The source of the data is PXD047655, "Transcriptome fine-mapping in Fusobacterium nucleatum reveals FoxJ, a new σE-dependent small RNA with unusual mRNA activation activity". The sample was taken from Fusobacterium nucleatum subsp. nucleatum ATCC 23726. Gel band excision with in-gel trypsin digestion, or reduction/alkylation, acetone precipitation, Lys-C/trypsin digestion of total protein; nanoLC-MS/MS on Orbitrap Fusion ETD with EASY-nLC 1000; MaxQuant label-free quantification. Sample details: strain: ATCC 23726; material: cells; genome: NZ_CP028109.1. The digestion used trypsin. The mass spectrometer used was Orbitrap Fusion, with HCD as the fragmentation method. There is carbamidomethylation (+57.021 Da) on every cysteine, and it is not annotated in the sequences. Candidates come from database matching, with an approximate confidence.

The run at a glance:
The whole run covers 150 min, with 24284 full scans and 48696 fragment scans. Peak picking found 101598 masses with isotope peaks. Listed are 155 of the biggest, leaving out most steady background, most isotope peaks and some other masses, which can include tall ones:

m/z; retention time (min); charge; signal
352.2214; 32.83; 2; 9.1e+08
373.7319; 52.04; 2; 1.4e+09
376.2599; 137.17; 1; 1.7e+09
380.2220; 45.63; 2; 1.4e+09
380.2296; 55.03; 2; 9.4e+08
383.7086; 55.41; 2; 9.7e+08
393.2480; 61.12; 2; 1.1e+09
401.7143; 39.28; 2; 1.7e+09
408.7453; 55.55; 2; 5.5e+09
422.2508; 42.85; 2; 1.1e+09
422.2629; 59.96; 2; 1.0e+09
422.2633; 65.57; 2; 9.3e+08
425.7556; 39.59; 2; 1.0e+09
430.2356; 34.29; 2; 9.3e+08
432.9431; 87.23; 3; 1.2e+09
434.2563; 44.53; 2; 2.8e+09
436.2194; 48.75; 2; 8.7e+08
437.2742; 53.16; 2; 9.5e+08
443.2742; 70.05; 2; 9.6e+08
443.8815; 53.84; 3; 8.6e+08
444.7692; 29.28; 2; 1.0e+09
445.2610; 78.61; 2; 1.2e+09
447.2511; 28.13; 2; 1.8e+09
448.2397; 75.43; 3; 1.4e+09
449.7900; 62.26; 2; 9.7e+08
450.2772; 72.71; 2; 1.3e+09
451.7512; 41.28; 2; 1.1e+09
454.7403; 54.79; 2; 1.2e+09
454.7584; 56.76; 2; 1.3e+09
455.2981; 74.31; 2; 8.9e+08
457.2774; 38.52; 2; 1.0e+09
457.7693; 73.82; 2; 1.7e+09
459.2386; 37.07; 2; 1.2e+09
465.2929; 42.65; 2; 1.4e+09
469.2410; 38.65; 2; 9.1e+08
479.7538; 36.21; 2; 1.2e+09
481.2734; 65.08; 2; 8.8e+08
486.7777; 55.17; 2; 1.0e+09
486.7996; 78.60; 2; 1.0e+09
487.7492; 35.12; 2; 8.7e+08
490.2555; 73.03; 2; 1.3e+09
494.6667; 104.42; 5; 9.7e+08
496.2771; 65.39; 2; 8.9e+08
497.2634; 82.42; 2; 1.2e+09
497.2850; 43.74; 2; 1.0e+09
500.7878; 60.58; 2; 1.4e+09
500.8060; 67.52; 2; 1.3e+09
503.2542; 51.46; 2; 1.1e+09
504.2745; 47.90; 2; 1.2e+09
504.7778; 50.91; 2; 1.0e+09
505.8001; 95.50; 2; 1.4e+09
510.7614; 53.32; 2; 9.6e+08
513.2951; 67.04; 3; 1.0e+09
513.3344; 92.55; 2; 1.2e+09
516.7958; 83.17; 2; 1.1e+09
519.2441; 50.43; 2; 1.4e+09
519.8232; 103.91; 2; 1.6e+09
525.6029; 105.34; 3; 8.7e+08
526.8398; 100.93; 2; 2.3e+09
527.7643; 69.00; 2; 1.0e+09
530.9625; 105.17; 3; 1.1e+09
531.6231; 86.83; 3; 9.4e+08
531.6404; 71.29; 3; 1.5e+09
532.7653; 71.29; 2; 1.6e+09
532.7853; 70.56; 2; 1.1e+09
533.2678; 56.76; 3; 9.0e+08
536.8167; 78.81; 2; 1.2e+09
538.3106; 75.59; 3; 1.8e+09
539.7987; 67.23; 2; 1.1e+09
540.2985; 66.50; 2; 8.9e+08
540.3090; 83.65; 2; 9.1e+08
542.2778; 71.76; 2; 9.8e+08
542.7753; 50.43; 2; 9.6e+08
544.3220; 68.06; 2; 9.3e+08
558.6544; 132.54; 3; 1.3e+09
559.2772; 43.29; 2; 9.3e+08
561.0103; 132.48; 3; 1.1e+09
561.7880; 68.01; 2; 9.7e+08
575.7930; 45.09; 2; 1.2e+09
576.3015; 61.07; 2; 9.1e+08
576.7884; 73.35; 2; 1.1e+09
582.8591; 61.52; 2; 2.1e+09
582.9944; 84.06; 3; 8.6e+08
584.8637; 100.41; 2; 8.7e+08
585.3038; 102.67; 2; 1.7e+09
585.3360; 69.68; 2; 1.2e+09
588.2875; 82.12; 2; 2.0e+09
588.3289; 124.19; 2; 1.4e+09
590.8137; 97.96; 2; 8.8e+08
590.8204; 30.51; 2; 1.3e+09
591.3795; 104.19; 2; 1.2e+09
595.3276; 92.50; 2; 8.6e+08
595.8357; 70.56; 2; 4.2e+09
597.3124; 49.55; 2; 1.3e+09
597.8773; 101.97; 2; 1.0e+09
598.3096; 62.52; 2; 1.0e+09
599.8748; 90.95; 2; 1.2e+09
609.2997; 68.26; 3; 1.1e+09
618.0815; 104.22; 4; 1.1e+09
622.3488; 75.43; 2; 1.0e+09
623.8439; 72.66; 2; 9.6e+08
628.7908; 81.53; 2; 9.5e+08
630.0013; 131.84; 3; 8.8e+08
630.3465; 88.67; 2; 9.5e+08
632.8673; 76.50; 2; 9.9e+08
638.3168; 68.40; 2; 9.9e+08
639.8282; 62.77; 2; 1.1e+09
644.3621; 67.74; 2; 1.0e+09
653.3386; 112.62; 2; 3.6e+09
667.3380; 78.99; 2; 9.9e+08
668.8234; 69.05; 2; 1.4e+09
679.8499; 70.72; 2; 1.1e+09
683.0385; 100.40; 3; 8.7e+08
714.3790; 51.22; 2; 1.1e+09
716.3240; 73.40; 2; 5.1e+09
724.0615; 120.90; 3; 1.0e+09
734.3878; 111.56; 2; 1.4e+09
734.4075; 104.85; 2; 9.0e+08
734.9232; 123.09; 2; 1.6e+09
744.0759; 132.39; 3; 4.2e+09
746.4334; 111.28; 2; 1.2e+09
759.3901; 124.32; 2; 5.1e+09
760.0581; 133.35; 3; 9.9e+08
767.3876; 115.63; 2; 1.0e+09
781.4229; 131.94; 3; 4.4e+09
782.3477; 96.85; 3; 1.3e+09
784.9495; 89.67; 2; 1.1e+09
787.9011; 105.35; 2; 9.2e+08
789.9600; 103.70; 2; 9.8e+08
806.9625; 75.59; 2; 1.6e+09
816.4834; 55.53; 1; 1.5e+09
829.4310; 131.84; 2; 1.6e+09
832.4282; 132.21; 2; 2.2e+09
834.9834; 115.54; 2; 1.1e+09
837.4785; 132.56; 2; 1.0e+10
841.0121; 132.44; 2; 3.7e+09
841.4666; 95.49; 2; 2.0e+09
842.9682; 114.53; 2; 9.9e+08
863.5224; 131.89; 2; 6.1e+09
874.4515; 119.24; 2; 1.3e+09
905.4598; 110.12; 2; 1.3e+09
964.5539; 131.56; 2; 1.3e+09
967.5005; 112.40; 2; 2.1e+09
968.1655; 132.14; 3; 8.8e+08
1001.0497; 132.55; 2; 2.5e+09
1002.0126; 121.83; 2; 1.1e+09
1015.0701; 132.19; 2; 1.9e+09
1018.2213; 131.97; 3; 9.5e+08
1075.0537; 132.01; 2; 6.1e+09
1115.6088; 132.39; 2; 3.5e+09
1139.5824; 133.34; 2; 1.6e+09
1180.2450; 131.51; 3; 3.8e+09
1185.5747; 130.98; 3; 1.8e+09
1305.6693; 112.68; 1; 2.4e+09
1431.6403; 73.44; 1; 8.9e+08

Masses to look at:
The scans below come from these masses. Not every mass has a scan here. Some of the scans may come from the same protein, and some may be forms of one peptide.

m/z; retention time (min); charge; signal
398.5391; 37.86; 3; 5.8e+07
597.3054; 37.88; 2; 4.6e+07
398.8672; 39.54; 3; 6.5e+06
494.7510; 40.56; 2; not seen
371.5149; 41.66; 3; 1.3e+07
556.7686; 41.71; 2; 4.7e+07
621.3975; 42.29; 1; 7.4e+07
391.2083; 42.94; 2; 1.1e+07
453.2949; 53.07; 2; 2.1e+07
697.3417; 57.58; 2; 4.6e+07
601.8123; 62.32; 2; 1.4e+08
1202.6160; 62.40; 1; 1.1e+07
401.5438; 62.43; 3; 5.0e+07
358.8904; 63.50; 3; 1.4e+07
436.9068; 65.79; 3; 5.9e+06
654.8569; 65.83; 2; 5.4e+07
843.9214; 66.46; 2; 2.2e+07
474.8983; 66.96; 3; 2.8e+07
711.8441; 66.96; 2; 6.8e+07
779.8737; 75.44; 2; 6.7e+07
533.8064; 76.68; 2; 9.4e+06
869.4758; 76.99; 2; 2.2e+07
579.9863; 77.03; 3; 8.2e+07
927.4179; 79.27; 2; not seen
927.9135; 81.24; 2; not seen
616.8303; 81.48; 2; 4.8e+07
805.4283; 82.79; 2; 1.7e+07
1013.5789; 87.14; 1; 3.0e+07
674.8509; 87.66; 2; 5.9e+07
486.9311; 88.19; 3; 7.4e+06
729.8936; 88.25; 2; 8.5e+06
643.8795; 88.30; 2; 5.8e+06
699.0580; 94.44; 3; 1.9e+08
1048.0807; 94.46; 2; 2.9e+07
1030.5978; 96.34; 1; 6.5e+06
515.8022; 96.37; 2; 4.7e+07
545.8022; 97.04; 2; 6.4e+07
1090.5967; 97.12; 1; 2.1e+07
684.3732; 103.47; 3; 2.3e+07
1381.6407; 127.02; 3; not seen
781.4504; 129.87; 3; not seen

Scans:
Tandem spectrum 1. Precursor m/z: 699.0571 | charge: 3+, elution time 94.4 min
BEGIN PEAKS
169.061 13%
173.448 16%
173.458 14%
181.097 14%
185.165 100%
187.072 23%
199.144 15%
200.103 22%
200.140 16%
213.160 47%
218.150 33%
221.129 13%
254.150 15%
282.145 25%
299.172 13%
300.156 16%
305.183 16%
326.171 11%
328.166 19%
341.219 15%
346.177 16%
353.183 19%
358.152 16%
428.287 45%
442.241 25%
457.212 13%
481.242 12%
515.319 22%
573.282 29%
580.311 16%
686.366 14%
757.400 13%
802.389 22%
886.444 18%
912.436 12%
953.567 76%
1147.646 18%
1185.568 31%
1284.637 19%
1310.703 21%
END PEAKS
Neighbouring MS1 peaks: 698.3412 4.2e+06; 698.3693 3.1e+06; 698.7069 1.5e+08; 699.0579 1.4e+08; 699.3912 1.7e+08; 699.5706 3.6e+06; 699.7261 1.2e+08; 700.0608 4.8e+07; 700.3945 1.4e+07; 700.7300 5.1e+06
Annotated peaks: [(185.165, "a2"), (953.567, "y9"), (213.160, "b2"), (428.287, "y4"), (218.150, "y2"), (515.319, "y5"), (1310.703, "y12"), (328.166, "int. PTF-H2O"), (1147.646, "y11"), (200.140, "y2-H2O"), (346.177, "int. PTF"), (358.152, "int. YGH"), (341.219, "b3"), (326.171, "int. PVE")]
Candidate sequences:
- VIQPTFVYGHPVEISPLAK | 90%
Source protein: Lysine--tRNA ligase (lysS, Q8RG52)
Looks chimeric with: EGLAQVVLVGNQEAIMHSAK (3+, m/z 698.71): b2 187.072, b3 300.156, y3 305.183, y4 442.241, y5 573.282, y6 686.366, y7 757.400, y8 886.444, y11 1185.568, y12 1284.637

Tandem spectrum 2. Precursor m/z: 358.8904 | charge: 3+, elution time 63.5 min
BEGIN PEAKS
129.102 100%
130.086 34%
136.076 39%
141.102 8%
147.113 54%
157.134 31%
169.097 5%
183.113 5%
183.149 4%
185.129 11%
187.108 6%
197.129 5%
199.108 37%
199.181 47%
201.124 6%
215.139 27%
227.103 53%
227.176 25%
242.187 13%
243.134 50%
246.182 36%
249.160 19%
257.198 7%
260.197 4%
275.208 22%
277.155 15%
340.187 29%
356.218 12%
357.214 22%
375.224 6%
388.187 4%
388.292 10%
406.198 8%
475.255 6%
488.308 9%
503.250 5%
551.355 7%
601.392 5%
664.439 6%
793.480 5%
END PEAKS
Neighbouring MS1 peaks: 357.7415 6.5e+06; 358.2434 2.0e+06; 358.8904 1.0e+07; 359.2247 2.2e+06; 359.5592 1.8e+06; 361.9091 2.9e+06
Annotated peaks: [(129.102, "y1-H2O"), (147.113, "y1"), (136.076, "imm Y"), (130.086, "y1-NH3"), (157.134, "a2"), (340.187, "int. PEL"), (275.208, "y2"), (185.129, "b2"), (388.292, "y3"), (406.198, "int. ELY"), (551.355, "y4"), (257.198, "y2-H2O"), (664.439, "y5"), (503.250, "int. PELY"), (793.480, "y6"), (388.187, "int. ELY-H2O")]
Candidate sequences:
- IAPELYLKK | 99%
Source protein: Lysine--tRNA ligase (lysS, Q8RG52)

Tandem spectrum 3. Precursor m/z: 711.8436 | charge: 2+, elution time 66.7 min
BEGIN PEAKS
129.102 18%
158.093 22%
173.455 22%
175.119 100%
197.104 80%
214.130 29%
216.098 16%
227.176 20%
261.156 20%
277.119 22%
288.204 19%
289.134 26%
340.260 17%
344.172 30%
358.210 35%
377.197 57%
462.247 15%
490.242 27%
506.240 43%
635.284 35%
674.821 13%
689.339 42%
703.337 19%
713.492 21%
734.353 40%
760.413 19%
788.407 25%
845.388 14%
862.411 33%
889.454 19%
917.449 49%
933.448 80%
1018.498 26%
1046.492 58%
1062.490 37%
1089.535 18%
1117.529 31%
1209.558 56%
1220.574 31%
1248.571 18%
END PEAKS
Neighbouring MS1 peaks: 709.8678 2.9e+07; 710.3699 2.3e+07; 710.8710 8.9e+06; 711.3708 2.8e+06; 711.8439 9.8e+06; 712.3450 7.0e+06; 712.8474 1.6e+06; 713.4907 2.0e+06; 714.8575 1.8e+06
Annotated peaks: [(175.119, "y1"), (197.104, "b2-NH3"), (933.448, "y8"), (1046.492, "b9"), (377.197, "y3"), (1209.558, "y10"), (917.449, "b8"), (506.240, "y4"), (689.339, "b6"), (734.353, "y6"), (1062.490, "y9"), (635.284, "y5"), (862.411, "y7"), (1220.574, "a11"), (1117.529, "b10"), (344.172, "b3-NH3"), (214.130, "b2"), (490.242, "b4"), (1018.498, "a9"), (289.134, "y2-NH3"), (788.407, "b7"), (277.119, "int. FE"), (158.093, "y1-NH3"), (889.454, "a8"), (703.337, "p-NH3++"), (760.413, "a7"), (1089.535, "a10"), (1248.571, "b11"), (462.247, "a4"), (845.388, "y7-NH3"), (674.821, "y11-NH3++")]
Candidate sequences:
- GRFEAQVEEAMR | 99%
Source protein: Lysine--tRNA ligase (lysS, Q8RG52)

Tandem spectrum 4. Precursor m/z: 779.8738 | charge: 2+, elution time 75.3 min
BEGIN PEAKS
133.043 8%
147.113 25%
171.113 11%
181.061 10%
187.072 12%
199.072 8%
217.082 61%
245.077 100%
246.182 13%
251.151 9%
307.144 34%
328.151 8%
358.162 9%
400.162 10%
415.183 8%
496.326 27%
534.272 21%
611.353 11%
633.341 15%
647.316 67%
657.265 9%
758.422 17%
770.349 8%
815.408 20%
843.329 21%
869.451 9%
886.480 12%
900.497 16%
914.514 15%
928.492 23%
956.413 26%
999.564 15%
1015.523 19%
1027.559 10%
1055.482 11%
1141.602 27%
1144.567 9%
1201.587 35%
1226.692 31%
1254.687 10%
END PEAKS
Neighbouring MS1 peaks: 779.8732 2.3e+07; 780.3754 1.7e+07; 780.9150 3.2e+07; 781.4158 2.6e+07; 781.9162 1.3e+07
Annotated peaks: [(245.077, "b2"), (217.082, "a2"), (1201.587, "y10"), (496.326, "y4"), (147.113, "y1"), (1015.523, "y8"), (758.422, "y6"), (246.182, "y2"), (886.480, "y7"), (187.072, "int. GE"), (611.353, "y5"), (171.113, "int. LG"), (400.162, "int. FDH"), (251.151, "int. HI"), (1144.567, "y9"), (869.451, "y7-NH3"), (358.162, "b3"), (415.183, "b4")]
Candidate sequences:
- DELGEEQFDHIVK | 50%
- DEIGEEQFDHIVK | 50%
Source protein: Lysine--tRNA ligase (lysS, Q8RG52)

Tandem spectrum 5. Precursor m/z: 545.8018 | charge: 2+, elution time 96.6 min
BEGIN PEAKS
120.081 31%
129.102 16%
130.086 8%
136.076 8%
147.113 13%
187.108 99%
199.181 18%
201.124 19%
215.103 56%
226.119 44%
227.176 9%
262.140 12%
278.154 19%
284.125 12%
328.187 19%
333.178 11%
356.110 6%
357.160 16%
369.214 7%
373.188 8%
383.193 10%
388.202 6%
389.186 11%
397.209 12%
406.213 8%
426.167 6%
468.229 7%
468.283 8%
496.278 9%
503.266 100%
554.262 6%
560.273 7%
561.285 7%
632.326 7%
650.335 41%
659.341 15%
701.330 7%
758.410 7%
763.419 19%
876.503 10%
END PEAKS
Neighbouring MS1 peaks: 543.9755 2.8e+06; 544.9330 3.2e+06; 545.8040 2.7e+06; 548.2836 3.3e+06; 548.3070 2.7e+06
Annotated peaks: [(503.266, "y4"), (187.108, "a2"), (215.103, "b2"), (226.119, "int. PQ"), (650.335, "y5"), (120.081, "imm F"), (328.187, "b3"), (278.154, "y2"), (763.419, "y6"), (199.181, "int. IL-CO"), (357.160, "int. PQM"), (129.102, "y1-H2O"), (147.113, "y1"), (389.186, "y3-NH3"), (876.503, "y7"), (227.176, "int. IL"), (406.213, "y3"), (130.086, "y1-NH3"), (373.188, "int. FPQ"), (388.202, "y3-H2O")]
Candidate sequences:
- DVILFPQMK | 99%
Source protein: Lysine--tRNA ligase (lysS, Q8RG52)

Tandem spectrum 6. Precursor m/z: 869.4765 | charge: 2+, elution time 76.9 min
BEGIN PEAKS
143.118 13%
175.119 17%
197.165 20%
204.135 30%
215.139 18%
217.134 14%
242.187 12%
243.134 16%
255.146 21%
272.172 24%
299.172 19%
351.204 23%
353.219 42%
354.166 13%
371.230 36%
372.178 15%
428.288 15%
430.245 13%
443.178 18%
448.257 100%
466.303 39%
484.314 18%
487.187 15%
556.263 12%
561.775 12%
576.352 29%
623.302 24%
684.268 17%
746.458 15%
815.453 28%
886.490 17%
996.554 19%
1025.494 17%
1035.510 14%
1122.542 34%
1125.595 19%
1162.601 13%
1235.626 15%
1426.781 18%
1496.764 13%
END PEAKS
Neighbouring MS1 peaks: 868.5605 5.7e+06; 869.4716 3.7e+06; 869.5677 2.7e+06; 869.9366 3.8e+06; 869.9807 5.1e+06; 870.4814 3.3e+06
Annotated peaks: [(448.257, "y4"), (353.219, "b3-H2O"), (371.230, "b3"), (204.135, "y2"), (576.352, "y5"), (351.204, "y3"), (1125.595, "y10"), (996.554, "y9"), (215.139, "int. IE-CO"), (243.134, "int. IE"), (372.178, "int. IEE"), (746.458, "y7"), (1162.601, "b10"), (430.245, "y4-H2O"), (1496.764, "y13"), (354.166, "int. IEE-H2O"), (242.187, "b2")]
Candidate sequences:
- KIEELESYGIKPFGK | 98%
Source protein: Lysine--tRNA ligase (lysS, Q8RG52)

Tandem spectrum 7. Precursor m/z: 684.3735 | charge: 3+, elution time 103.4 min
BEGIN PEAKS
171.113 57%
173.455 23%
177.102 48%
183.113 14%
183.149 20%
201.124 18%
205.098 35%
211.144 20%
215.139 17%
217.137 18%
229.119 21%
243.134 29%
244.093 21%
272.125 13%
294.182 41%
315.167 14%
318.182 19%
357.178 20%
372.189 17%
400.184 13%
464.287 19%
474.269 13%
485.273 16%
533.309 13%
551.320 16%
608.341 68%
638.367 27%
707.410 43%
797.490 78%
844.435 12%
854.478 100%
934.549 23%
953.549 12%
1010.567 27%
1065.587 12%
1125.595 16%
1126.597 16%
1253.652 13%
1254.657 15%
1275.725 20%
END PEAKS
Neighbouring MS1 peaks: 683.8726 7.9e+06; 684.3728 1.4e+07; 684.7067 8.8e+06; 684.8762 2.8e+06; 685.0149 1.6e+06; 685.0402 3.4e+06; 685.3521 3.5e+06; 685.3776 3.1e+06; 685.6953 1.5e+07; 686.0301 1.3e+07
Annotated peaks: [(797.490, "y9"), (177.102, "a2"), (294.182, "y7++"), (205.098, "b2"), (638.367, "y13++"), (934.549, "y10"), (1275.725, "y13"), (318.182, "b3"), (201.124, "y2-NH3"), (474.269, "y6"), (1065.587, "y11")]
Candidate sequences:
- GFLEVETPIMHPILGGAAAK | 45%
- GFLEVETPLMHPILGGAAAK | 45%
Source protein: Lysine--tRNA ligase (lysS, Q8RG52)

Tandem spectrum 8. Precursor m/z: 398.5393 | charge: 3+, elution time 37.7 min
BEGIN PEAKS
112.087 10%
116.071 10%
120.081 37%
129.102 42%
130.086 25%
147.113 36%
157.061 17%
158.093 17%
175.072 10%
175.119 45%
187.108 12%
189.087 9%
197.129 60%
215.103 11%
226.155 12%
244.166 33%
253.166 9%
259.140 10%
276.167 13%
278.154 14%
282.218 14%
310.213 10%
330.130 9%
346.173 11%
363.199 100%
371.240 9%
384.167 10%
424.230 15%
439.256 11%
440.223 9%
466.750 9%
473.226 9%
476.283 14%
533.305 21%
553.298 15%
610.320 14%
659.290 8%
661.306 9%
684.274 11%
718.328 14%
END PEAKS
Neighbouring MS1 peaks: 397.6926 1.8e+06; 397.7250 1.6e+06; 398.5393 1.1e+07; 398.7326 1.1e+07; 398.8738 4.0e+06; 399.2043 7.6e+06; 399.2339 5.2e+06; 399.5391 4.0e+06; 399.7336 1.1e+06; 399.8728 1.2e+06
Annotated peaks: [(363.199, "y3"), (175.119, "y1"), (120.081, "imm F"), (533.305, "y5"), (158.093, "y1-NH3"), (718.328, "b6"), (476.283, "y4"), (276.167, "y2"), (346.173, "y3-NH3"), (112.087, "imm R-NH3"), (259.140, "y2-NH3"), (661.306, "b5"), (466.750, "y8++")]
Candidate sequences:
- NFRNEGISTR | 99%
Source protein: Lysine--tRNA ligase (lysS, Q8RG52)

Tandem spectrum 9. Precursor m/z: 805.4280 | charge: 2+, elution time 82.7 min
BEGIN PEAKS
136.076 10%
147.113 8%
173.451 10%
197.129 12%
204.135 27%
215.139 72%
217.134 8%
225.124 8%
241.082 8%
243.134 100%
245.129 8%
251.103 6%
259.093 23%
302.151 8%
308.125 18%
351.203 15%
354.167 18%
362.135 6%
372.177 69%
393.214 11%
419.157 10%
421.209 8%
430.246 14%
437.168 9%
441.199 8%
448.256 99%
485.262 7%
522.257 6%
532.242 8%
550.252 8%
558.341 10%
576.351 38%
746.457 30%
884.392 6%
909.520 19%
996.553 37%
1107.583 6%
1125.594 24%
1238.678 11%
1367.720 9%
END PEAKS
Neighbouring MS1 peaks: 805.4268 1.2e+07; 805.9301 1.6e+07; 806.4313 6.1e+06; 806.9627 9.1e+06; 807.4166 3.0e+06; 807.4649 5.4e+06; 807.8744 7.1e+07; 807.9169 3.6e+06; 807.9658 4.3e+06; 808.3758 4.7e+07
Against scan 6, the neutral mass is about 128.10 Da lighter. Recurring here: that scan's y2, y3, y4, y5, y7, y9 and y10. Shifted by that mass: scan 6's b3 to 243.134 (b2 here).
Annotated peaks: [(243.134, "b2"), (448.256, "y4"), (215.139, "a2"), (372.177, "b3"), (576.351, "y5"), (996.553, "y9"), (746.457, "y7"), (204.135, "y2"), (1125.594, "y10"), (259.093, "int. EE"), (909.520, "y8"), (308.125, "int. SYG"), (354.167, "b3-H2O"), (351.203, "y3"), (430.246, "y4-H2O"), (1238.678, "y11"), (136.076, "imm Y"), (1367.720, "y12"), (437.168, "int. ESYG"), (217.134, "int. PF-CO"), (225.124, "b2-H2O"), (147.113, "y1"), (241.082, "int. EE-H2O"), (302.151, "int. PFG"), (421.209, "int. SYGI"), (245.129, "int. PF"), (485.262, "b4"), (1107.583, "y10-H2O"), (251.103, "int. SY")]
Candidate sequences:
- IEELESYGIKPFGK | 99%
Source protein: Lysine--tRNA ligase (lysS, Q8RG52)

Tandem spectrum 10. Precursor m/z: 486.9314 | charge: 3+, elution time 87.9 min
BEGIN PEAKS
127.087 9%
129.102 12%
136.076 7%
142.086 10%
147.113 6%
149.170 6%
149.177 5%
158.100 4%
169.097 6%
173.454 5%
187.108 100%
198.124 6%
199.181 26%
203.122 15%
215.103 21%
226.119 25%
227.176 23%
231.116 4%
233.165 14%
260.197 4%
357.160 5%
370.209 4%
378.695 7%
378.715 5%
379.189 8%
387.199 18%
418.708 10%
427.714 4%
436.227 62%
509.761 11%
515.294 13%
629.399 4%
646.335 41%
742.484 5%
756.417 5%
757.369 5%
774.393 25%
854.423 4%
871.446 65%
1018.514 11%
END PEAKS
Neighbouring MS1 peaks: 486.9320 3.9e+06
Against scan 5, this peptide measures about 368.18 Da heavier. The peaks in common include scan 5's b2. Moved by the same mass: that scan's y1 to 515.294 (y4 here), y2 to 646.335 (y5 here), y3 to 774.393 (y6 here), y4 to 871.446 (y7 here), y5 to 1018.514 (y8 here).
Annotated peaks: [(187.108, "a2"), (871.446, "y7"), (436.227, "y7++"), (646.335, "y5"), (199.181, "int. IL-CO"), (226.119, "int. PQ"), (774.393, "y6"), (227.176, "int. IL"), (215.103, "b2"), (387.199, "y3"), (515.294, "y4"), (1018.514, "y8"), (509.761, "y8++"), (379.189, "y6-NH3++"), (378.695, "y6-H2O++"), (198.124, "int. PQ-CO"), (757.369, "y6-NH3"), (357.160, "int. PQM"), (854.423, "y7-NH3"), (427.714, "y7-NH3++")]
Candidate sequences:
- DVILFPQMKPRD | 99%
Source protein: Lysine--tRNA ligase (lysS, Q8RG52)

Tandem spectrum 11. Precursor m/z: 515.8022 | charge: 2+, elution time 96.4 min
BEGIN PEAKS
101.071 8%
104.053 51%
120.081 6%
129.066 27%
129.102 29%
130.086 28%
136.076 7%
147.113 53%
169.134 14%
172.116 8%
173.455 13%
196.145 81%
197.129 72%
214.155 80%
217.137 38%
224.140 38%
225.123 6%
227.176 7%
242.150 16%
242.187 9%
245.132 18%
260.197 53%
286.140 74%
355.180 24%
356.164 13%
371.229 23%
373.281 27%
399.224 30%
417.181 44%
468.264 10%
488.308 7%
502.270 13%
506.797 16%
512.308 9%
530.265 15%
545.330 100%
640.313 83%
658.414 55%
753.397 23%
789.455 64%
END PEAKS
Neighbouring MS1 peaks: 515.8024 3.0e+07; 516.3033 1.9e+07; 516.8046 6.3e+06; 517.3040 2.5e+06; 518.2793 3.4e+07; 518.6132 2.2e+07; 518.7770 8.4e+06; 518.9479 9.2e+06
Annotated peaks: [(545.330, "y5"), (640.313, "b6-H2O"), (214.155, "a2"), (286.140, "int. IGD"), (789.455, "y7"), (658.414, "y6"), (260.197, "y2"), (147.113, "y1"), (104.053, "imm M"), (417.181, "int. MIGD"), (224.140, "b2-H2O"), (217.137, "int. IM-CO"), (399.224, "int. IGDI"), (129.102, "y1-H2O"), (130.086, "y1-NH3"), (373.281, "y3"), (355.180, "b3-H2O"), (753.397, "b7-H2O"), (245.132, "int. IM"), (506.797, "p-H2O++"), (242.150, "b2"), (356.164, "b3-NH3"), (468.264, "b4-H2O"), (242.187, "y2-H2O"), (101.071, "a1"), (488.308, "y4"), (227.176, "int. IL"), (225.123, "b2-NH3")]
Candidate sequences:
- QIMIGDILK | 99%
Source protein: Lysine--tRNA ligase (lysS, Q8RG52)

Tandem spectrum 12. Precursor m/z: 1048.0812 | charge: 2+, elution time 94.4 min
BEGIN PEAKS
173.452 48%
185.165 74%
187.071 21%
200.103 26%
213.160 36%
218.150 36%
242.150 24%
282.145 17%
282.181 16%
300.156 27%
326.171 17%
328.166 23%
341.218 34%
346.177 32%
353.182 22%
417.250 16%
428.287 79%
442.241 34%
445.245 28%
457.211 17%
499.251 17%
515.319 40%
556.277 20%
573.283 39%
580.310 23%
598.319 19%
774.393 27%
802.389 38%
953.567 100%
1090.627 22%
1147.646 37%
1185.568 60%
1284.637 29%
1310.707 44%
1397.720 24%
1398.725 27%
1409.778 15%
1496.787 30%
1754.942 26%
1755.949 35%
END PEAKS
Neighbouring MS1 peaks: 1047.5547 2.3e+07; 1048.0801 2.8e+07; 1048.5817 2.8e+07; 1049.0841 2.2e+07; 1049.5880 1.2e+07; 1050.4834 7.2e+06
Same neutral mass as scan 1, at another charge and at about the same time. The peaks in common include scan 1's b2, b3, y2, y4, y5, y9, y11 and y12.
Annotated peaks: [(953.567, "y9"), (428.287, "y4"), (185.165, "a2"), (1310.707, "y12"), (515.319, "y5"), (1147.646, "y11"), (213.160, "b2"), (218.150, "y2"), (1755.949, "y16 13C"), (341.218, "b3"), (346.177, "int. PTF"), (445.245, "int. PTFV"), (1754.942, "y16"), (242.150, "int. IQ"), (328.166, "int. PTF-H2O"), (1090.627, "y10"), (326.171, "int. PVE"), (282.181, "int. PLA"), (1409.778, "y13")]
Candidate sequences:
- VIQPTFVYGHPVEISPLAK | 99%
Source protein: Lysine--tRNA ligase (lysS, Q8RG52)
Looks chimeric with: EGLAQVVLVGNQEAIMHSAK (2+, m/z 1047.55): b2 187.071, b3 300.156, y4 442.241, b5 499.251, y5 573.283, b6 598.319, y11 1185.568, y12 1284.637, y13 1397.720, y14 1496.787

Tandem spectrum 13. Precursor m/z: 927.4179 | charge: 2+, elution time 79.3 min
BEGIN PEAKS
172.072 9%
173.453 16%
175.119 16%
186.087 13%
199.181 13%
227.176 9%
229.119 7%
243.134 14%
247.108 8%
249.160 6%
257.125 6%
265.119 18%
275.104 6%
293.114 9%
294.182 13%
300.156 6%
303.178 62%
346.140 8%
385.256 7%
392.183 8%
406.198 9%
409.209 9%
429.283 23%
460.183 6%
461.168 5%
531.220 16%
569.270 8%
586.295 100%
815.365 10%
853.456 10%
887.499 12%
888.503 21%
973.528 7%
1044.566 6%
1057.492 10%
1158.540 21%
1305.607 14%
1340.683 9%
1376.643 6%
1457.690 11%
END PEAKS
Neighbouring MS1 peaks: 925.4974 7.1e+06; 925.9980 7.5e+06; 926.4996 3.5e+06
Annotated peaks: [(586.295, "y5"), (303.178, "y2"), (1158.540, "y10"), (265.119, "a2"), (175.119, "y1"), (531.220, "b5-H2O"), (1305.607, "y11"), (243.134, "int. EL"), (186.087, "int. AN"), (1057.492, "y9"), (815.365, "y7"), (293.114, "b2"), (346.140, "b3-H2O"), (569.270, "y5-NH3"), (460.183, "b4-H2O"), (275.104, "b2-H2O"), (1376.643, "y12"), (257.125, "int. ANA"), (461.168, "b4-NH3")]
Candidate sequences:
- EYANAFTELNDPADQR | 99%
Source protein: Lysine--tRNA ligase (lysS, Q8RG52)

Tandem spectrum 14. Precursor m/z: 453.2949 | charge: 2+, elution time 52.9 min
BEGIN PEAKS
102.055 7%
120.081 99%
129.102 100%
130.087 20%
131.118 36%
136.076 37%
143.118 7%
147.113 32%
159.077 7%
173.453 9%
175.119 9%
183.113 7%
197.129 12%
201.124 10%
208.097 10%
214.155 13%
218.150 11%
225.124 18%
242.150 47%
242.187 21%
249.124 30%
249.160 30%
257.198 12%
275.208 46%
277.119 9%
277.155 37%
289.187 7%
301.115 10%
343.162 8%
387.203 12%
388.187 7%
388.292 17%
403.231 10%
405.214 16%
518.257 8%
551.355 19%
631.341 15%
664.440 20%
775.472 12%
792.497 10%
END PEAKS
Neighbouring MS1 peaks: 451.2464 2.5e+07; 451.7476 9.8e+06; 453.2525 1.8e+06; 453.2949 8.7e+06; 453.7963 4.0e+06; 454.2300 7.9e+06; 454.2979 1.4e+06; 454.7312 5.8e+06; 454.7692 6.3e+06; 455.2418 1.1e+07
Annotated peaks: [(129.102, "y1-H2O"), (242.150, "b2"), (275.208, "y2"), (136.076, "imm Y"), (147.113, "y1"), (130.087, "y1-NH3"), (664.440, "y5"), (551.355, "y4"), (225.124, "b2-NH3"), (388.292, "y3"), (405.214, "int. QIY"), (214.155, "a2"), (257.198, "y2-H2O"), (775.472, "y6-NH3"), (792.497, "y6")]
Candidate sequences:
- IQIYIKK | 98%
Source protein: Lysine--tRNA ligase (lysS, Q8RG52)

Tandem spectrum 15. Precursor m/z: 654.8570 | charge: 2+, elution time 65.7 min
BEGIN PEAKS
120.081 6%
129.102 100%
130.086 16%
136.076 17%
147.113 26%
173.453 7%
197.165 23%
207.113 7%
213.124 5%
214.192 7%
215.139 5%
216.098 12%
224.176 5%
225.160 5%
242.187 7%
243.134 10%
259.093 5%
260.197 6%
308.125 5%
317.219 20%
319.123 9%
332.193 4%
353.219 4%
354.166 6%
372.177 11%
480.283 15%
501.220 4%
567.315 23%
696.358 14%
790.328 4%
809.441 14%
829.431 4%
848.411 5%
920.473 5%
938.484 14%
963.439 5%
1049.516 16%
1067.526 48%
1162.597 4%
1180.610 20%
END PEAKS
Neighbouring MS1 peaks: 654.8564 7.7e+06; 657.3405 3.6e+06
Against scan 6, the neutral mass is about 429.24 Da lighter. Shared peaks include that scan's b2 and b10. Shifted by that mass: scan 6's y5 to 147.113 (y1 here), y7 to 317.219 (y3 here), y9 to 567.315 (y5 here), y10 to 696.358 (y6 here), y13 to 1067.526 (y9 here).
Annotated peaks: [(129.102, "y1-H2O"), (1067.526, "y9"), (147.113, "y1"), (567.315, "y5"), (317.219, "y3"), (1180.610, "y10"), (136.076, "imm Y"), (1049.516, "b9"), (130.086, "y1-NH3"), (480.283, "y4"), (938.484, "y8"), (809.441, "y7"), (696.358, "y6"), (372.177, "int. IEE"), (243.134, "int. IE"), (242.187, "b2"), (214.192, "a2"), (354.166, "int. IEE-H2O"), (260.197, "y2"), (225.160, "b2-NH3"), (308.125, "int. SYG"), (259.093, "int. EE"), (215.139, "int. IE-CO"), (224.176, "b2-H2O"), (920.473, "y8-H2O"), (353.219, "b3-H2O"), (501.220, "int. EELE"), (829.431, "b7"), (1162.597, "b10")]
Candidate sequences:
- KIEELESYGIK | 99%
Source protein: Lysine--tRNA ligase (lysS, Q8RG52)

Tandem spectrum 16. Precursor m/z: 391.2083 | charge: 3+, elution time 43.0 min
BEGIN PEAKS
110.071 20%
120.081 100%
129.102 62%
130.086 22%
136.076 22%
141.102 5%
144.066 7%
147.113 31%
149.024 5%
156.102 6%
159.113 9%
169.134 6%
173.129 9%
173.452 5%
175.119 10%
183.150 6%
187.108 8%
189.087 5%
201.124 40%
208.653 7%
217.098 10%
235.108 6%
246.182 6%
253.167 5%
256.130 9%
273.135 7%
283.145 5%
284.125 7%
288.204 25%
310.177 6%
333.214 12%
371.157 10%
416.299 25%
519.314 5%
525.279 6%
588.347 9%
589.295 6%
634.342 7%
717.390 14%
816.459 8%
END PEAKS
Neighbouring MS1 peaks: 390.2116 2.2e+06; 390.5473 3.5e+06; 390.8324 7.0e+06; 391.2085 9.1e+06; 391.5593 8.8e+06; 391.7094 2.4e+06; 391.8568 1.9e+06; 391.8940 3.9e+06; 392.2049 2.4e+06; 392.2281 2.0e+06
Annotated peaks: [(129.102, "y1-H2O"), (147.113, "y1"), (136.076, "imm Y"), (130.086, "y1-NH3"), (310.177, "y2")]
Candidate sequences:
- DKVNNKYYK | 50%
- none of these | 50%
Source protein: RNA polymerase sigma-54 factor (HMPREF3221_01757, A0A133NQY3), if the peptide is right
Looks chimeric with: DIKVEGDLRK (3+, m/z 391.56): y3 416.299, y5 588.347, y6 717.390, y7 816.459

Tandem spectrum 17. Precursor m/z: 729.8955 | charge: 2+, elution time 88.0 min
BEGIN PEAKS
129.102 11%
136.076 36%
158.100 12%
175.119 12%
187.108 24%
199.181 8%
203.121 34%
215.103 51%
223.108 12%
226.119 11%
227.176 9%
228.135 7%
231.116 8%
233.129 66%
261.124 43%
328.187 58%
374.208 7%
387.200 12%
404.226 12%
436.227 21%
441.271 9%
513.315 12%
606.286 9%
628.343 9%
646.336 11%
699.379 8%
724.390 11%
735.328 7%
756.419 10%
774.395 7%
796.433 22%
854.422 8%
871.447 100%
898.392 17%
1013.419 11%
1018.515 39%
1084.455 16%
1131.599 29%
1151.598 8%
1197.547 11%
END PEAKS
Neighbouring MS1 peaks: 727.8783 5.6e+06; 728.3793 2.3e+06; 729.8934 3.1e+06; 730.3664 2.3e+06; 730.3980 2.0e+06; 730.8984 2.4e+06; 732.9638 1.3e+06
The same neutral mass as scan 10, in a different charge state and at about the same time. Shared peaks include scan 10's b2, y3, y5, y6, y7, y7++ and y8.
Annotated peaks: [(871.447, "y7"), (328.187, "b3"), (215.103, "b2"), (1018.515, "y8"), (1131.599, "y9"), (187.108, "a2"), (796.433, "b7-NH3"), (436.227, "y7++"), (387.200, "y3"), (226.119, "int. PQ"), (646.336, "y5"), (441.271, "b4"), (227.176, "int. IL"), (854.422, "y7-NH3"), (199.181, "int. IL-CO"), (774.395, "y6")]
Candidate sequences:
- DVILFPQMKPRD | 99%
Source protein: Lysine--tRNA ligase (lysS, Q8RG52)

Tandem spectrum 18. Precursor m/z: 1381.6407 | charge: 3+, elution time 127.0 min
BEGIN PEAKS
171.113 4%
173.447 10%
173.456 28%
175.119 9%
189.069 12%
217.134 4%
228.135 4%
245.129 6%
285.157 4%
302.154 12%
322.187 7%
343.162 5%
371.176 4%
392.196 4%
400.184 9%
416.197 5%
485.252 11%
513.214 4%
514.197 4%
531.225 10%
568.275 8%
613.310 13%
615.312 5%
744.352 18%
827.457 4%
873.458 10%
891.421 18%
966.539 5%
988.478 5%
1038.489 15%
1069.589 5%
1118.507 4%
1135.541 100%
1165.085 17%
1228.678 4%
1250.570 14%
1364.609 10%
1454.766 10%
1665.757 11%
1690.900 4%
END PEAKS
Annotated peaks: none
Candidate sequences: no confident match

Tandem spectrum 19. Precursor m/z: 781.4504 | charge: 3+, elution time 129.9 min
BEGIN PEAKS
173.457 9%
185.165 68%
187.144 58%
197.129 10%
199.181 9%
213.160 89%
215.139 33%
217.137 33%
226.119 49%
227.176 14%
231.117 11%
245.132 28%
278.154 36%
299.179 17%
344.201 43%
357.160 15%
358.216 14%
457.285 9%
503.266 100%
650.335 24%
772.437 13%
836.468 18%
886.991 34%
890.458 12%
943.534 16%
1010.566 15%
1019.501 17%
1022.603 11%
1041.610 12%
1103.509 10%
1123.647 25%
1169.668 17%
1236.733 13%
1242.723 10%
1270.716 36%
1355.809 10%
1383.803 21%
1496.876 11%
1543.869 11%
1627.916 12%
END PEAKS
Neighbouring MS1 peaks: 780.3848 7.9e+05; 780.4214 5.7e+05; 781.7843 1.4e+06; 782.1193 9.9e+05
Against scan 5, this peptide measures about 1251.74 Da heavier. Recurring here: that scan's y2, y4 and y5.
Annotated peaks: [(503.266, "y4"), (213.160, "b2"), (185.165, "a2"), (187.144, "int. LT-CO"), (226.119, "int. PQ"), (344.201, "b3"), (278.154, "y2"), (886.991, "y16++"), (217.137, "int. ML-CO"), (215.139, "int. LT"), (245.132, "int. ML"), (650.335, "y5"), (836.468, "y15++"), (943.534, "y17++"), (357.160, "int. PQM"), (227.176, "int. LL"), (358.216, "int. MLL"), (772.437, "y13++"), (1543.869, "y13"), (231.117, "int. VM"), (197.129, "int. LT-H2O"), (199.181, "int. LL-CO"), (457.285, "b4")]
Candidate sequences:
- LVMLLTGAPSIRDVILFPQMK | 90%
Source protein: Lysine--tRNA ligase (lysS, Q8RG52)

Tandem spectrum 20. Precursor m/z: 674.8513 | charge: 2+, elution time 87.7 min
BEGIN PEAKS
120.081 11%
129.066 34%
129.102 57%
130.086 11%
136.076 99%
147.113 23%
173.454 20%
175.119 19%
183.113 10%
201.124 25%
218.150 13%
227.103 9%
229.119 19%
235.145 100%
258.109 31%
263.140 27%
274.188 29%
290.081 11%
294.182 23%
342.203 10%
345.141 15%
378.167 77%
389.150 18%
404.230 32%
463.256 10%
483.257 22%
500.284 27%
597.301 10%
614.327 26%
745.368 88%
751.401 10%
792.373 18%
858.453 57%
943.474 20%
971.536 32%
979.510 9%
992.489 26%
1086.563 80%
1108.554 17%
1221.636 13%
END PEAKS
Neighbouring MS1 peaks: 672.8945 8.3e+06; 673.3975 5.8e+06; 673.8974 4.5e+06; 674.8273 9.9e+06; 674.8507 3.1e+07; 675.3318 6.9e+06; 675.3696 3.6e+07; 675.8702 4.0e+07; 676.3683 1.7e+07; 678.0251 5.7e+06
Annotated peaks: [(235.145, "a2"), (136.076, "imm Y"), (745.368, "y6"), (1086.563, "y9"), (378.167, "b3"), (858.453, "y7"), (971.536, "y8"), (274.188, "y2"), (263.140, "b2"), (500.284, "y4"), (614.327, "y5"), (201.124, "int. DL-CO"), (483.257, "y4-NH3"), (175.119, "y1"), (229.119, "int. DL"), (342.203, "int. DLI"), (597.301, "y5-NH3"), (227.103, "int. PE")]
Candidate sequences:
- YVDLIMNPEVR | 99%
Source protein: Lysine--tRNA ligase (lysS, Q8RG52)
Looks chimeric with: GAEVSLCEVWAK (2+, m/z 674.83): b2 129.066, y1 147.113, y2 218.150, b3 258.109, y3 404.230, y6 792.373, y8 992.489

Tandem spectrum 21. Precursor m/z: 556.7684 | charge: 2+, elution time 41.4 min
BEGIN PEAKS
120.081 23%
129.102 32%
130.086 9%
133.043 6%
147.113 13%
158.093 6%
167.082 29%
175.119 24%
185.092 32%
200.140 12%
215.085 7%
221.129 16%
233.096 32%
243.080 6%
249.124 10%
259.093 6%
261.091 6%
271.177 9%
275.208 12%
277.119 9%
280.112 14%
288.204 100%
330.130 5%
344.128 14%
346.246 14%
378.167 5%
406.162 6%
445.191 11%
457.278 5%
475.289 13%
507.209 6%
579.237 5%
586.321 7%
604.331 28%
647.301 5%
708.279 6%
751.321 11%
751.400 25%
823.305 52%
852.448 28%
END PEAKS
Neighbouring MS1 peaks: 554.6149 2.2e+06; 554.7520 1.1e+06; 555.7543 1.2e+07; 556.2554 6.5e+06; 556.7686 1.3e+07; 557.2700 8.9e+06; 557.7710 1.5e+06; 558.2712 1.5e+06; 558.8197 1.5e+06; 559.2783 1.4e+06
Annotated peaks: [(129.102, "y1-H2O"), (233.096, "a2"), (852.448, "y7"), (604.331, "y5"), (751.400, "y6"), (120.081, "imm F"), (346.246, "y3"), (344.128, "b3-H2O"), (147.113, "y1"), (475.289, "y4"), (275.208, "y2"), (130.086, "y1-NH3"), (586.321, "y5-H2O"), (261.091, "b2"), (406.162, "int. FEE"), (507.209, "int. TFEE"), (243.080, "b2-H2O"), (457.278, "y4-H2O"), (378.167, "int. TFE"), (330.130, "int. EEA")]
Candidate sequences:
- EMTFEEAKK | 99%
Source protein: Lysine--tRNA ligase (lysS, Q8RG52)
Looks chimeric with: CFRDEDLR (2+, m/z 555.75): y1 175.119, y2 288.204, b4 579.237, y5 647.301, b5 708.279, b6 823.305

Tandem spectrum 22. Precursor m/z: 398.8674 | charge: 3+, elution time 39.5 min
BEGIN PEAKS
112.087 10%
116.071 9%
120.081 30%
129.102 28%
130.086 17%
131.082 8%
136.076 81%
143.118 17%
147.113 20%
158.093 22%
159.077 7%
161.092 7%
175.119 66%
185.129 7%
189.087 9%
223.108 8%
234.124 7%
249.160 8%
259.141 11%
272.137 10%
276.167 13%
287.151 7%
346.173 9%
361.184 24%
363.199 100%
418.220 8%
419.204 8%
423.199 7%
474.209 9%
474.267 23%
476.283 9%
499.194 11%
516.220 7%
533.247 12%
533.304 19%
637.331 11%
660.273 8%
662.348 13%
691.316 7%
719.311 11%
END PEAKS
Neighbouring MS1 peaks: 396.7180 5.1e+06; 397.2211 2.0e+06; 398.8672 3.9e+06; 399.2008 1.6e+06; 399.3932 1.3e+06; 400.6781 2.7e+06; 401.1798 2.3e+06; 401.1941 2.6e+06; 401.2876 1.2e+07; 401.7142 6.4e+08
Against scan 8, the neutral mass is about 0.98 Da heavier. Shared peaks include that scan's y1, y2, y3, y4 and y5. Moved by the same mass: that scan's b6 to 719.311.
Annotated peaks: [(363.199, "y3"), (175.119, "y1"), (120.081, "imm F"), (158.093, "y1-NH3"), (533.304, "y5"), (662.348, "y6"), (276.167, "y2"), (533.247, "b4"), (719.311, "b6"), (259.141, "y2-NH3"), (272.137, "int. RN(deam)"), (112.087, "imm R-NH3"), (346.173, "y3-NH3"), (189.087, "int. ST"), (476.283, "y4"), (419.204, "int. FRN(deam)"), (418.220, "b3"), (161.092, "int. ST-CO"), (234.124, "a2"), (691.316, "a6"), (516.220, "b4-NH3")]
Candidate sequences:
- NFRN(deam)EGISTR | 70%
- N(deam)FRNEGISTR | 30%
Source protein: Lysine--tRNA ligase (lysS, Q8RG52)

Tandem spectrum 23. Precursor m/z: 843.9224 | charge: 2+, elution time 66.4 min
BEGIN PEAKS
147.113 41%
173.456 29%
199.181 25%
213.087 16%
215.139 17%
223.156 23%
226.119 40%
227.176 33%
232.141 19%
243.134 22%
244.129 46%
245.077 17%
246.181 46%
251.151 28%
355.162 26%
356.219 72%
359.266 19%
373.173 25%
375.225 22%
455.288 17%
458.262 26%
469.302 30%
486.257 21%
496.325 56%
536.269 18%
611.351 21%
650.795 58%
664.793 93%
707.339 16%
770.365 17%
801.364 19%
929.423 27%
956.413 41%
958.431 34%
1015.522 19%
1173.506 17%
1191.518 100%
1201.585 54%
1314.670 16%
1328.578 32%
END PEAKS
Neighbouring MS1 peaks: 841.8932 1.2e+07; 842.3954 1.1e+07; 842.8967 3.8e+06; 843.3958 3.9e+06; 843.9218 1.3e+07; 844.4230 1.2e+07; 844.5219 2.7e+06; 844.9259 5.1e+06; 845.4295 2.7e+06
Annotated peaks: [(1191.518, "b10"), (664.793, "b11++"), (496.325, "y4"), (1201.585, "y10"), (244.129, "b2"), (246.181, "y2"), (147.113, "y1"), (226.119, "b2-H2O"), (1328.578, "b11"), (251.151, "int. HI"), (929.423, "b8"), (458.262, "a4"), (355.162, "b3-H2O"), (373.173, "b3"), (223.156, "int. HI-CO"), (243.134, "int. EL"), (486.257, "b4"), (611.351, "y5"), (1015.522, "y8"), (359.266, "y3"), (801.364, "b7"), (215.139, "int. EL-CO"), (245.077, "int. DE"), (1173.506, "b10-H2O"), (1314.670, "y11")]
Candidate sequences:
- KDELGEEQFDHIVK | 50%
- KDEIGEEQFDHIVK | 50%
Source protein: Lysine--tRNA ligase (lysS, Q8RG52)

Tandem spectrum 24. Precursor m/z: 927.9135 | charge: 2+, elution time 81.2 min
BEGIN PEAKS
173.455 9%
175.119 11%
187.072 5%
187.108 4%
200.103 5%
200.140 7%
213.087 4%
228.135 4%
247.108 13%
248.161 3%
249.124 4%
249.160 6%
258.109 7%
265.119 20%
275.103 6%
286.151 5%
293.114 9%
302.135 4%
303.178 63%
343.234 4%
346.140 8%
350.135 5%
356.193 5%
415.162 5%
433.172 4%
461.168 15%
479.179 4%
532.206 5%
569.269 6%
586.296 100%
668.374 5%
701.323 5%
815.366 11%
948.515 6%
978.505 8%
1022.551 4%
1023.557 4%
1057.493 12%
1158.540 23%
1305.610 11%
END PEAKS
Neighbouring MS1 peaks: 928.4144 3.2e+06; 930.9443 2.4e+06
Relative to scan 13, the neutral mass is about 0.99 Da heavier. Shared peaks include scan 13's b2, y1, y2, y5, y7, y9, y10 and y11.
Annotated peaks: [(586.296, "y5"), (303.178, "y2"), (1158.540, "y10"), (265.119, "a2"), (461.168, "b4-H2O"), (1057.493, "y9"), (1305.610, "y11"), (175.119, "y1"), (815.366, "y7"), (293.114, "b2"), (346.140, "b3-H2O"), (258.109, "int. AN(deam)A"), (200.140, "int. LN-CO"), (569.269, "y5-NH3"), (275.103, "b2-H2O"), (187.072, "int. AN(deam)"), (701.323, "y6"), (350.135, "int. YAN(deam)"), (532.206, "b5-H2O"), (286.151, "y2-NH3"), (249.124, "int. FT"), (479.179, "b4"), (213.087, "int. DP"), (228.135, "int. LN")]
Candidate sequences:
- EYAN(deam)AFTELNDPADQR | 99%
Source protein: Lysine--tRNA ligase (lysS, Q8RG52)

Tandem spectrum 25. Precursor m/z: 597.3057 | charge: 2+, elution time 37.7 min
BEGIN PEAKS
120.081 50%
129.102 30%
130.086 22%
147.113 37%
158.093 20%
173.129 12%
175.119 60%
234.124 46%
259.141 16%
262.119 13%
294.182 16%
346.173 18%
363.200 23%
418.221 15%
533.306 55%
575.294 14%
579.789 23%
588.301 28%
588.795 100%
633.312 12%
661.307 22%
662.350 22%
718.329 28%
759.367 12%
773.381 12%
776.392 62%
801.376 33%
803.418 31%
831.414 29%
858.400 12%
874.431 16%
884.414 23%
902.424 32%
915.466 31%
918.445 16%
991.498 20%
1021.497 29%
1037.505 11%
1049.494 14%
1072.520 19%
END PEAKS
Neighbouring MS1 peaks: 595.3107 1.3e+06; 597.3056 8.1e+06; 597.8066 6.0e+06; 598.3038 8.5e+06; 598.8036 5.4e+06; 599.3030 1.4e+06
Same neutral mass as scan 8, in a different charge state and at about the same time. Recurring here: scan 8's b5, b6, y1, y3 and y5.
Annotated peaks: [(588.795, "p-NH3++"), (776.392, "y7"), (175.119, "y1"), (533.306, "y5"), (120.081, "imm F"), (234.124, "a2"), (915.466, "y8-NH3"), (803.418, "a7"), (831.414, "b7"), (588.301, "p-H2O++"), (718.329, "b6"), (363.200, "y3"), (662.350, "y6"), (661.307, "b5"), (158.093, "y1-NH3"), (346.173, "y3-NH3"), (259.141, "y2-NH3"), (918.445, "b8"), (418.221, "b3"), (262.119, "b2"), (633.312, "a5"), (759.367, "y7-NH3")]
Candidate sequences:
- NFRNEGISTR | 99%
Source protein: Lysine--tRNA ligase (lysS, Q8RG52)

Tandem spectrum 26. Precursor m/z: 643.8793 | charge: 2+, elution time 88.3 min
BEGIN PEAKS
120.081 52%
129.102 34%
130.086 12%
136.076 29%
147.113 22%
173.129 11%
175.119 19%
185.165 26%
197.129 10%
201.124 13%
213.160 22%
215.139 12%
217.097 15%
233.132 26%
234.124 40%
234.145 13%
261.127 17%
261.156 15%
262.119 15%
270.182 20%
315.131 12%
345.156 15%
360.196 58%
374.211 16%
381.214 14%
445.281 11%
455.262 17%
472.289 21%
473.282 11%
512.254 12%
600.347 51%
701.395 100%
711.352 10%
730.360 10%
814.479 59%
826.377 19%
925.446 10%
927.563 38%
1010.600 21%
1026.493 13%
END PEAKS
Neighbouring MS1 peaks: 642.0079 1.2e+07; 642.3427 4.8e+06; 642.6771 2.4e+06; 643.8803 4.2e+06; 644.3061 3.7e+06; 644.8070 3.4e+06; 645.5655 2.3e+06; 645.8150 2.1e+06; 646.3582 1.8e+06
Annotated peaks: [(701.395, "y7"), (814.479, "y8"), (360.196, "b3"), (600.347, "y6"), (927.563, "y9"), (185.165, "a2"), (233.132, "int. M(ox)L-CO"), (213.160, "b2"), (472.289, "y4"), (1010.600, "y10-CH4SO"), (175.119, "y1"), (261.127, "int. M(ox)L"), (374.211, "int. M(ox)LL"), (201.124, "int. SI"), (215.139, "int. LT"), (473.282, "b4"), (173.129, "int. SI-CO"), (197.129, "int. LT-H2O")]
Candidate sequences:
- LVM(ox)LLTGAPSIR | 99%
Source protein: Lysine--tRNA ligase (lysS, Q8RG52)
Looks chimeric with: NFTVDAQMFSK (2+, m/z 644.31): y1 147.113, y2 234.145, b2 262.119, y3 381.214, y4 512.254, y6 711.352, y7 826.377, y8 925.446, y9 1026.493

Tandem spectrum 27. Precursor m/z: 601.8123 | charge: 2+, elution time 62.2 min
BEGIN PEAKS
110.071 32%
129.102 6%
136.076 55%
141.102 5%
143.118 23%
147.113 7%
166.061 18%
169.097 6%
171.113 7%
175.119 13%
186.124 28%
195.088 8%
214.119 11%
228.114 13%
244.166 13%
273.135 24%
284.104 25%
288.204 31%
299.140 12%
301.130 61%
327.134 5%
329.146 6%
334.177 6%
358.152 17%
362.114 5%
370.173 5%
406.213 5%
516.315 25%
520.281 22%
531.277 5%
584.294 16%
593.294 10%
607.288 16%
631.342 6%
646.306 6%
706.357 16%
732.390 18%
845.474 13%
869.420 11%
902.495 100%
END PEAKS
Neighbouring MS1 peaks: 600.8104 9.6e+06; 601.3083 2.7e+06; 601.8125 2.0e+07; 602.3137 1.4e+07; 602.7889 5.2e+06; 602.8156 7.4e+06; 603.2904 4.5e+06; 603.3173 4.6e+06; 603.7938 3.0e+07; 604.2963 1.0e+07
Annotated peaks: [(902.495, "y8"), (301.130, "b2"), (136.076, "imm Y"), (110.071, "imm H"), (288.204, "y2"), (516.315, "y4"), (273.135, "a2"), (520.281, "y9++"), (732.390, "y6"), (358.152, "b3"), (845.474, "y7"), (175.119, "y1"), (593.294, "p-NH3++"), (195.088, "int. HG"), (631.342, "y5")]
Candidate sequences:
- YHGLTDVEIR | 99%
Source protein: Lysine--tRNA ligase (lysS, Q8RG52)
Looks chimeric with: GIYYVSNCVK (2+, m/z 601.80): y1 147.113, b2 171.113, b3 334.177, y3 406.213, y5 607.288, y6 706.357, y7 869.420

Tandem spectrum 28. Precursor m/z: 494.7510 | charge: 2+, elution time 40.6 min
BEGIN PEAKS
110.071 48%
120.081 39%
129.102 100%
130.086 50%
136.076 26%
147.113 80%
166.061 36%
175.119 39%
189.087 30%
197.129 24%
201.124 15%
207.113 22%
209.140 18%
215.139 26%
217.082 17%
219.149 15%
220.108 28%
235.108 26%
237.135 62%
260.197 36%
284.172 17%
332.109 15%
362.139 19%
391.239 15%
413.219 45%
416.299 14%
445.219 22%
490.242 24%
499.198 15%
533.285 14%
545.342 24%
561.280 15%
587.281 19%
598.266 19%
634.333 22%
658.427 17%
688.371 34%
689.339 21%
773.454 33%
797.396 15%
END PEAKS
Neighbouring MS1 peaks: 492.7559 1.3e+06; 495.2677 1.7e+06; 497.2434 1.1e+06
Annotated peaks: [(129.102, "y1-H2O"), (147.113, "y1"), (237.135, "b2"), (130.086, "y1-NH3"), (110.071, "imm H"), (413.219, "y7-CH4SO++"), (260.197, "y2"), (688.371, "y6-CH4SO"), (445.219, "y7++"), (598.266, "b5"), (362.139, "int. M(ox)VD"), (209.140, "a2"), (499.198, "int. HM(ox)VD"), (391.239, "y3")]
Candidate sequences:
- VHM(ox)VDMIK | 99%
Source protein: Lysine--tRNA ligase (lysS, Q8RG52)
Looks chimeric with: SEDLELKR (2+, m/z 495.27): y1 175.119, b2 217.082, b3 332.109, y3 416.299, y4 545.342, y5 658.427, y6 773.454

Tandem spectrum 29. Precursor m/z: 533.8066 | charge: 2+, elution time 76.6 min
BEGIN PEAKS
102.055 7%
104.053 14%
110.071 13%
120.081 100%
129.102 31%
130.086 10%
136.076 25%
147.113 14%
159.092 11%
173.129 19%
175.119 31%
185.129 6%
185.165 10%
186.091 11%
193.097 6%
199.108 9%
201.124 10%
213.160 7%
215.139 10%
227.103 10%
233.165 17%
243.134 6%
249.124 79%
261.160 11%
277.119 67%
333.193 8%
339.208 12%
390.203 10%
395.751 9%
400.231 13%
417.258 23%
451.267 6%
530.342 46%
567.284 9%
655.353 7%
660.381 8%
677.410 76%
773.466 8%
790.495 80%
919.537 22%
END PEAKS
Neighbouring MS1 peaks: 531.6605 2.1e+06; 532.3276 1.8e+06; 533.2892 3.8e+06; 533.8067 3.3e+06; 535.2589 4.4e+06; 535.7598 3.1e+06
Annotated peaks: [(120.081, "imm F"), (790.495, "y6"), (249.124, "a2"), (677.410, "y5"), (277.119, "b2"), (530.342, "y4"), (175.119, "y1"), (417.258, "y3"), (919.537, "y7"), (233.165, "int. LF-CO"), (400.231, "y3-NH3"), (339.208, "y5++"), (261.160, "int. LF"), (390.203, "b3"), (215.139, "int. EL-CO"), (395.751, "y6++"), (660.381, "y5-NH3"), (773.466, "y6-NH3"), (102.055, "imm E"), (451.267, "y7-H2O++"), (243.134, "int. EL")]
Candidate sequences:
- FELFINKR | 99%
Source protein: Lysine--tRNA ligase (lysS, Q8RG52)

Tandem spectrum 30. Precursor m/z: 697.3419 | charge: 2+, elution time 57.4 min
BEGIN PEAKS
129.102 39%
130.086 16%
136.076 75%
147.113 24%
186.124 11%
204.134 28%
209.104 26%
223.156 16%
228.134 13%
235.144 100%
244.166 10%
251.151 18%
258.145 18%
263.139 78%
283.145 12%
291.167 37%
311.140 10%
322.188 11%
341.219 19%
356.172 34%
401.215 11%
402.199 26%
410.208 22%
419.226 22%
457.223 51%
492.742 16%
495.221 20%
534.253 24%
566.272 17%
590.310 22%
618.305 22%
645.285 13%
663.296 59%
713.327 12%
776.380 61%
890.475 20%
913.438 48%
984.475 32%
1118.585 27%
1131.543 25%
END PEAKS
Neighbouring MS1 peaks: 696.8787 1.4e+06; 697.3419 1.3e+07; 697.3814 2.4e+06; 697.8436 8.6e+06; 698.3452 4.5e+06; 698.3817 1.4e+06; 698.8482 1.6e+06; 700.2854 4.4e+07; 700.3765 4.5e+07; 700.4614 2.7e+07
Annotated peaks: [(235.144, "a2"), (263.139, "b2"), (136.076, "imm Y"), (776.380, "y7"), (663.296, "y6"), (457.223, "y8++"), (913.438, "y8"), (129.102, "y1-H2O"), (291.167, "y3"), (356.172, "int. FAH"), (984.475, "y9"), (204.134, "y2"), (209.104, "int. AH"), (402.199, "y4-NH3"), (1131.543, "y10"), (534.253, "y5"), (147.113, "y1"), (419.226, "y4"), (618.305, "b5"), (590.310, "a5"), (410.208, "b3"), (495.221, "int. HIED"), (251.151, "int. HI"), (566.272, "y10++"), (130.086, "y1-NH3"), (492.742, "y9++"), (223.156, "int. HI-CO"), (645.285, "y6-H2O"), (283.145, "int. YF-CO"), (186.124, "y2-H2O"), (401.215, "y4-H2O"), (322.188, "int. AHI"), (311.140, "int. YF")]
Candidate sequences:
- VYFAHIEDQSGK | 99%
Source protein: Lysine--tRNA ligase (lysS, Q8RG52)

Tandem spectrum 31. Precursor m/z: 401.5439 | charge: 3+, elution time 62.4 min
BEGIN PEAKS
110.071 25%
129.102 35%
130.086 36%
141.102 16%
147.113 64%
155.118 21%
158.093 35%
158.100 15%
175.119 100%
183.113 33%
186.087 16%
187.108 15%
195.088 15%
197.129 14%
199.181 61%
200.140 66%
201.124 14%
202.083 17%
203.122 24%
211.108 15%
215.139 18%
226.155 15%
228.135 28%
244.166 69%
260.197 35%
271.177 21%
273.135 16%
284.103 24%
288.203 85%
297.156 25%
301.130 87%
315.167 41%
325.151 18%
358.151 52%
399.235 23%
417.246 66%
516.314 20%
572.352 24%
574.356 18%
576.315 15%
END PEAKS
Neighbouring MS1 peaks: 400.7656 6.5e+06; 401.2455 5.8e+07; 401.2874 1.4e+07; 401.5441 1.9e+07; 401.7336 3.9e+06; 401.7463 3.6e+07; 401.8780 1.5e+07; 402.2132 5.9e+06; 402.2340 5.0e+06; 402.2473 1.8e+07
Same neutral mass as scan 27, in a different charge state and at about the same time. Recurring here: that scan's b2, b3, y1, y2 and y4.
Annotated peaks: [(175.119, "y1"), (301.130, "b2"), (288.203, "y2"), (417.246, "y3"), (358.151, "b3"), (158.093, "y1-NH3"), (110.071, "imm H"), (399.235, "y3-H2O"), (271.177, "y2-NH3"), (516.314, "y4"), (273.135, "a2")]
Candidate sequences:
- YHGLTDVEIR | 99%
Source protein: Lysine--tRNA ligase (lysS, Q8RG52)

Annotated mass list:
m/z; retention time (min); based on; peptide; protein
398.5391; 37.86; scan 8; NFRNEGISTR; lysS
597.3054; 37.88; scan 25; NFRNEGISTR; lysS
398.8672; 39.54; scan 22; NFRN(deam)EGISTR (site uncertain); lysS
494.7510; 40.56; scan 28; VHM(ox)VDMIK; lysS
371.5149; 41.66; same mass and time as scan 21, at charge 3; EMTFEEAKK; lysS
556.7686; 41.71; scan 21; EMTFEEAKK; lysS
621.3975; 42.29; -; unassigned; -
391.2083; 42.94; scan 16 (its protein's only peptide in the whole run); DKVNNKYYK (uncertain); RNA polymerase sigma-54 factor (A0A133NQY3), if the peptide is right (rests on one peptide)
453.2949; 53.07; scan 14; IQIYIKK; lysS
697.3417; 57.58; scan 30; VYFAHIEDQSGK; lysS
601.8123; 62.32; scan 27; YHGLTDVEIR; lysS
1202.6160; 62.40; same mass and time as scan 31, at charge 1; YHGLTDVEIR; lysS
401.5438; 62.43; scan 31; YHGLTDVEIR; lysS
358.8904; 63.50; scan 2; IAPELYLKK; lysS
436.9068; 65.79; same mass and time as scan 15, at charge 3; KIEELESYGIK; lysS
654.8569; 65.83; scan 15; KIEELESYGIK; lysS
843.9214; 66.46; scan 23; KDELGEEQFDHIVK (I or L uncertain); lysS
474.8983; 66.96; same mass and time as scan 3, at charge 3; GRFEAQVEEAMR; lysS
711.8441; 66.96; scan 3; GRFEAQVEEAMR; lysS
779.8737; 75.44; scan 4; DELGEEQFDHIVK (I or L uncertain); lysS
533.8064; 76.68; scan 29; FELFINKR; lysS
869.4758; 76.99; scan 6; KIEELESYGIKPFGK; lysS
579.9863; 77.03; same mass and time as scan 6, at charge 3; KIEELESYGIKPFGK; lysS
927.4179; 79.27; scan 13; EYANAFTELNDPADQR; lysS
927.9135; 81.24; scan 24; EYAN(deam)AFTELNDPADQR; lysS
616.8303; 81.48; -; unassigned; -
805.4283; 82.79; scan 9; IEELESYGIKPFGK; lysS
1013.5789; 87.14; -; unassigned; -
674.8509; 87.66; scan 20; YVDLIMNPEVR; lysS
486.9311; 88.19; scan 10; DVILFPQMKPRD; lysS
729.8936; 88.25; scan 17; DVILFPQMKPRD; lysS
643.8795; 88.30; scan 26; LVM(ox)LLTGAPSIR; lysS
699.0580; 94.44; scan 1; VIQPTFVYGHPVEISPLAK; lysS
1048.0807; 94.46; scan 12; VIQPTFVYGHPVEISPLAK; lysS
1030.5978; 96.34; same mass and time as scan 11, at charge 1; QIMIGDILK; lysS
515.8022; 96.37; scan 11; QIMIGDILK; lysS
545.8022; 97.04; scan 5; DVILFPQMK; lysS
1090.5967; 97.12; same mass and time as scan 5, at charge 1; DVILFPQMK; lysS
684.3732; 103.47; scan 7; GFLEVETPIMHPILGGAAAK (I or L uncertain); lysS
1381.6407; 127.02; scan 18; unassigned; -
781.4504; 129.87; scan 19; LVMLLTGAPSIRDVILFPQMK; lysS

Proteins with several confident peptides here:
- Scans 1, 2, 3, 4, 5, 6, 7, 8, 9, 10, 11, 12, 13, 14, 15, 17, 19, 20, 21, 22, 23, 24, 25, 26, 27, 28, 29, 30 and 31: 23 peptides of Lysine--tRNA ligase (lysS, Q8RG52). These scans cover residues 20-34, 39-47, 71-102, 145-154, 159-169, 190-209, 226-234, 249-258, 314-321, 331-339, 371-389, 401-436 and 470-493 of its 493 residues.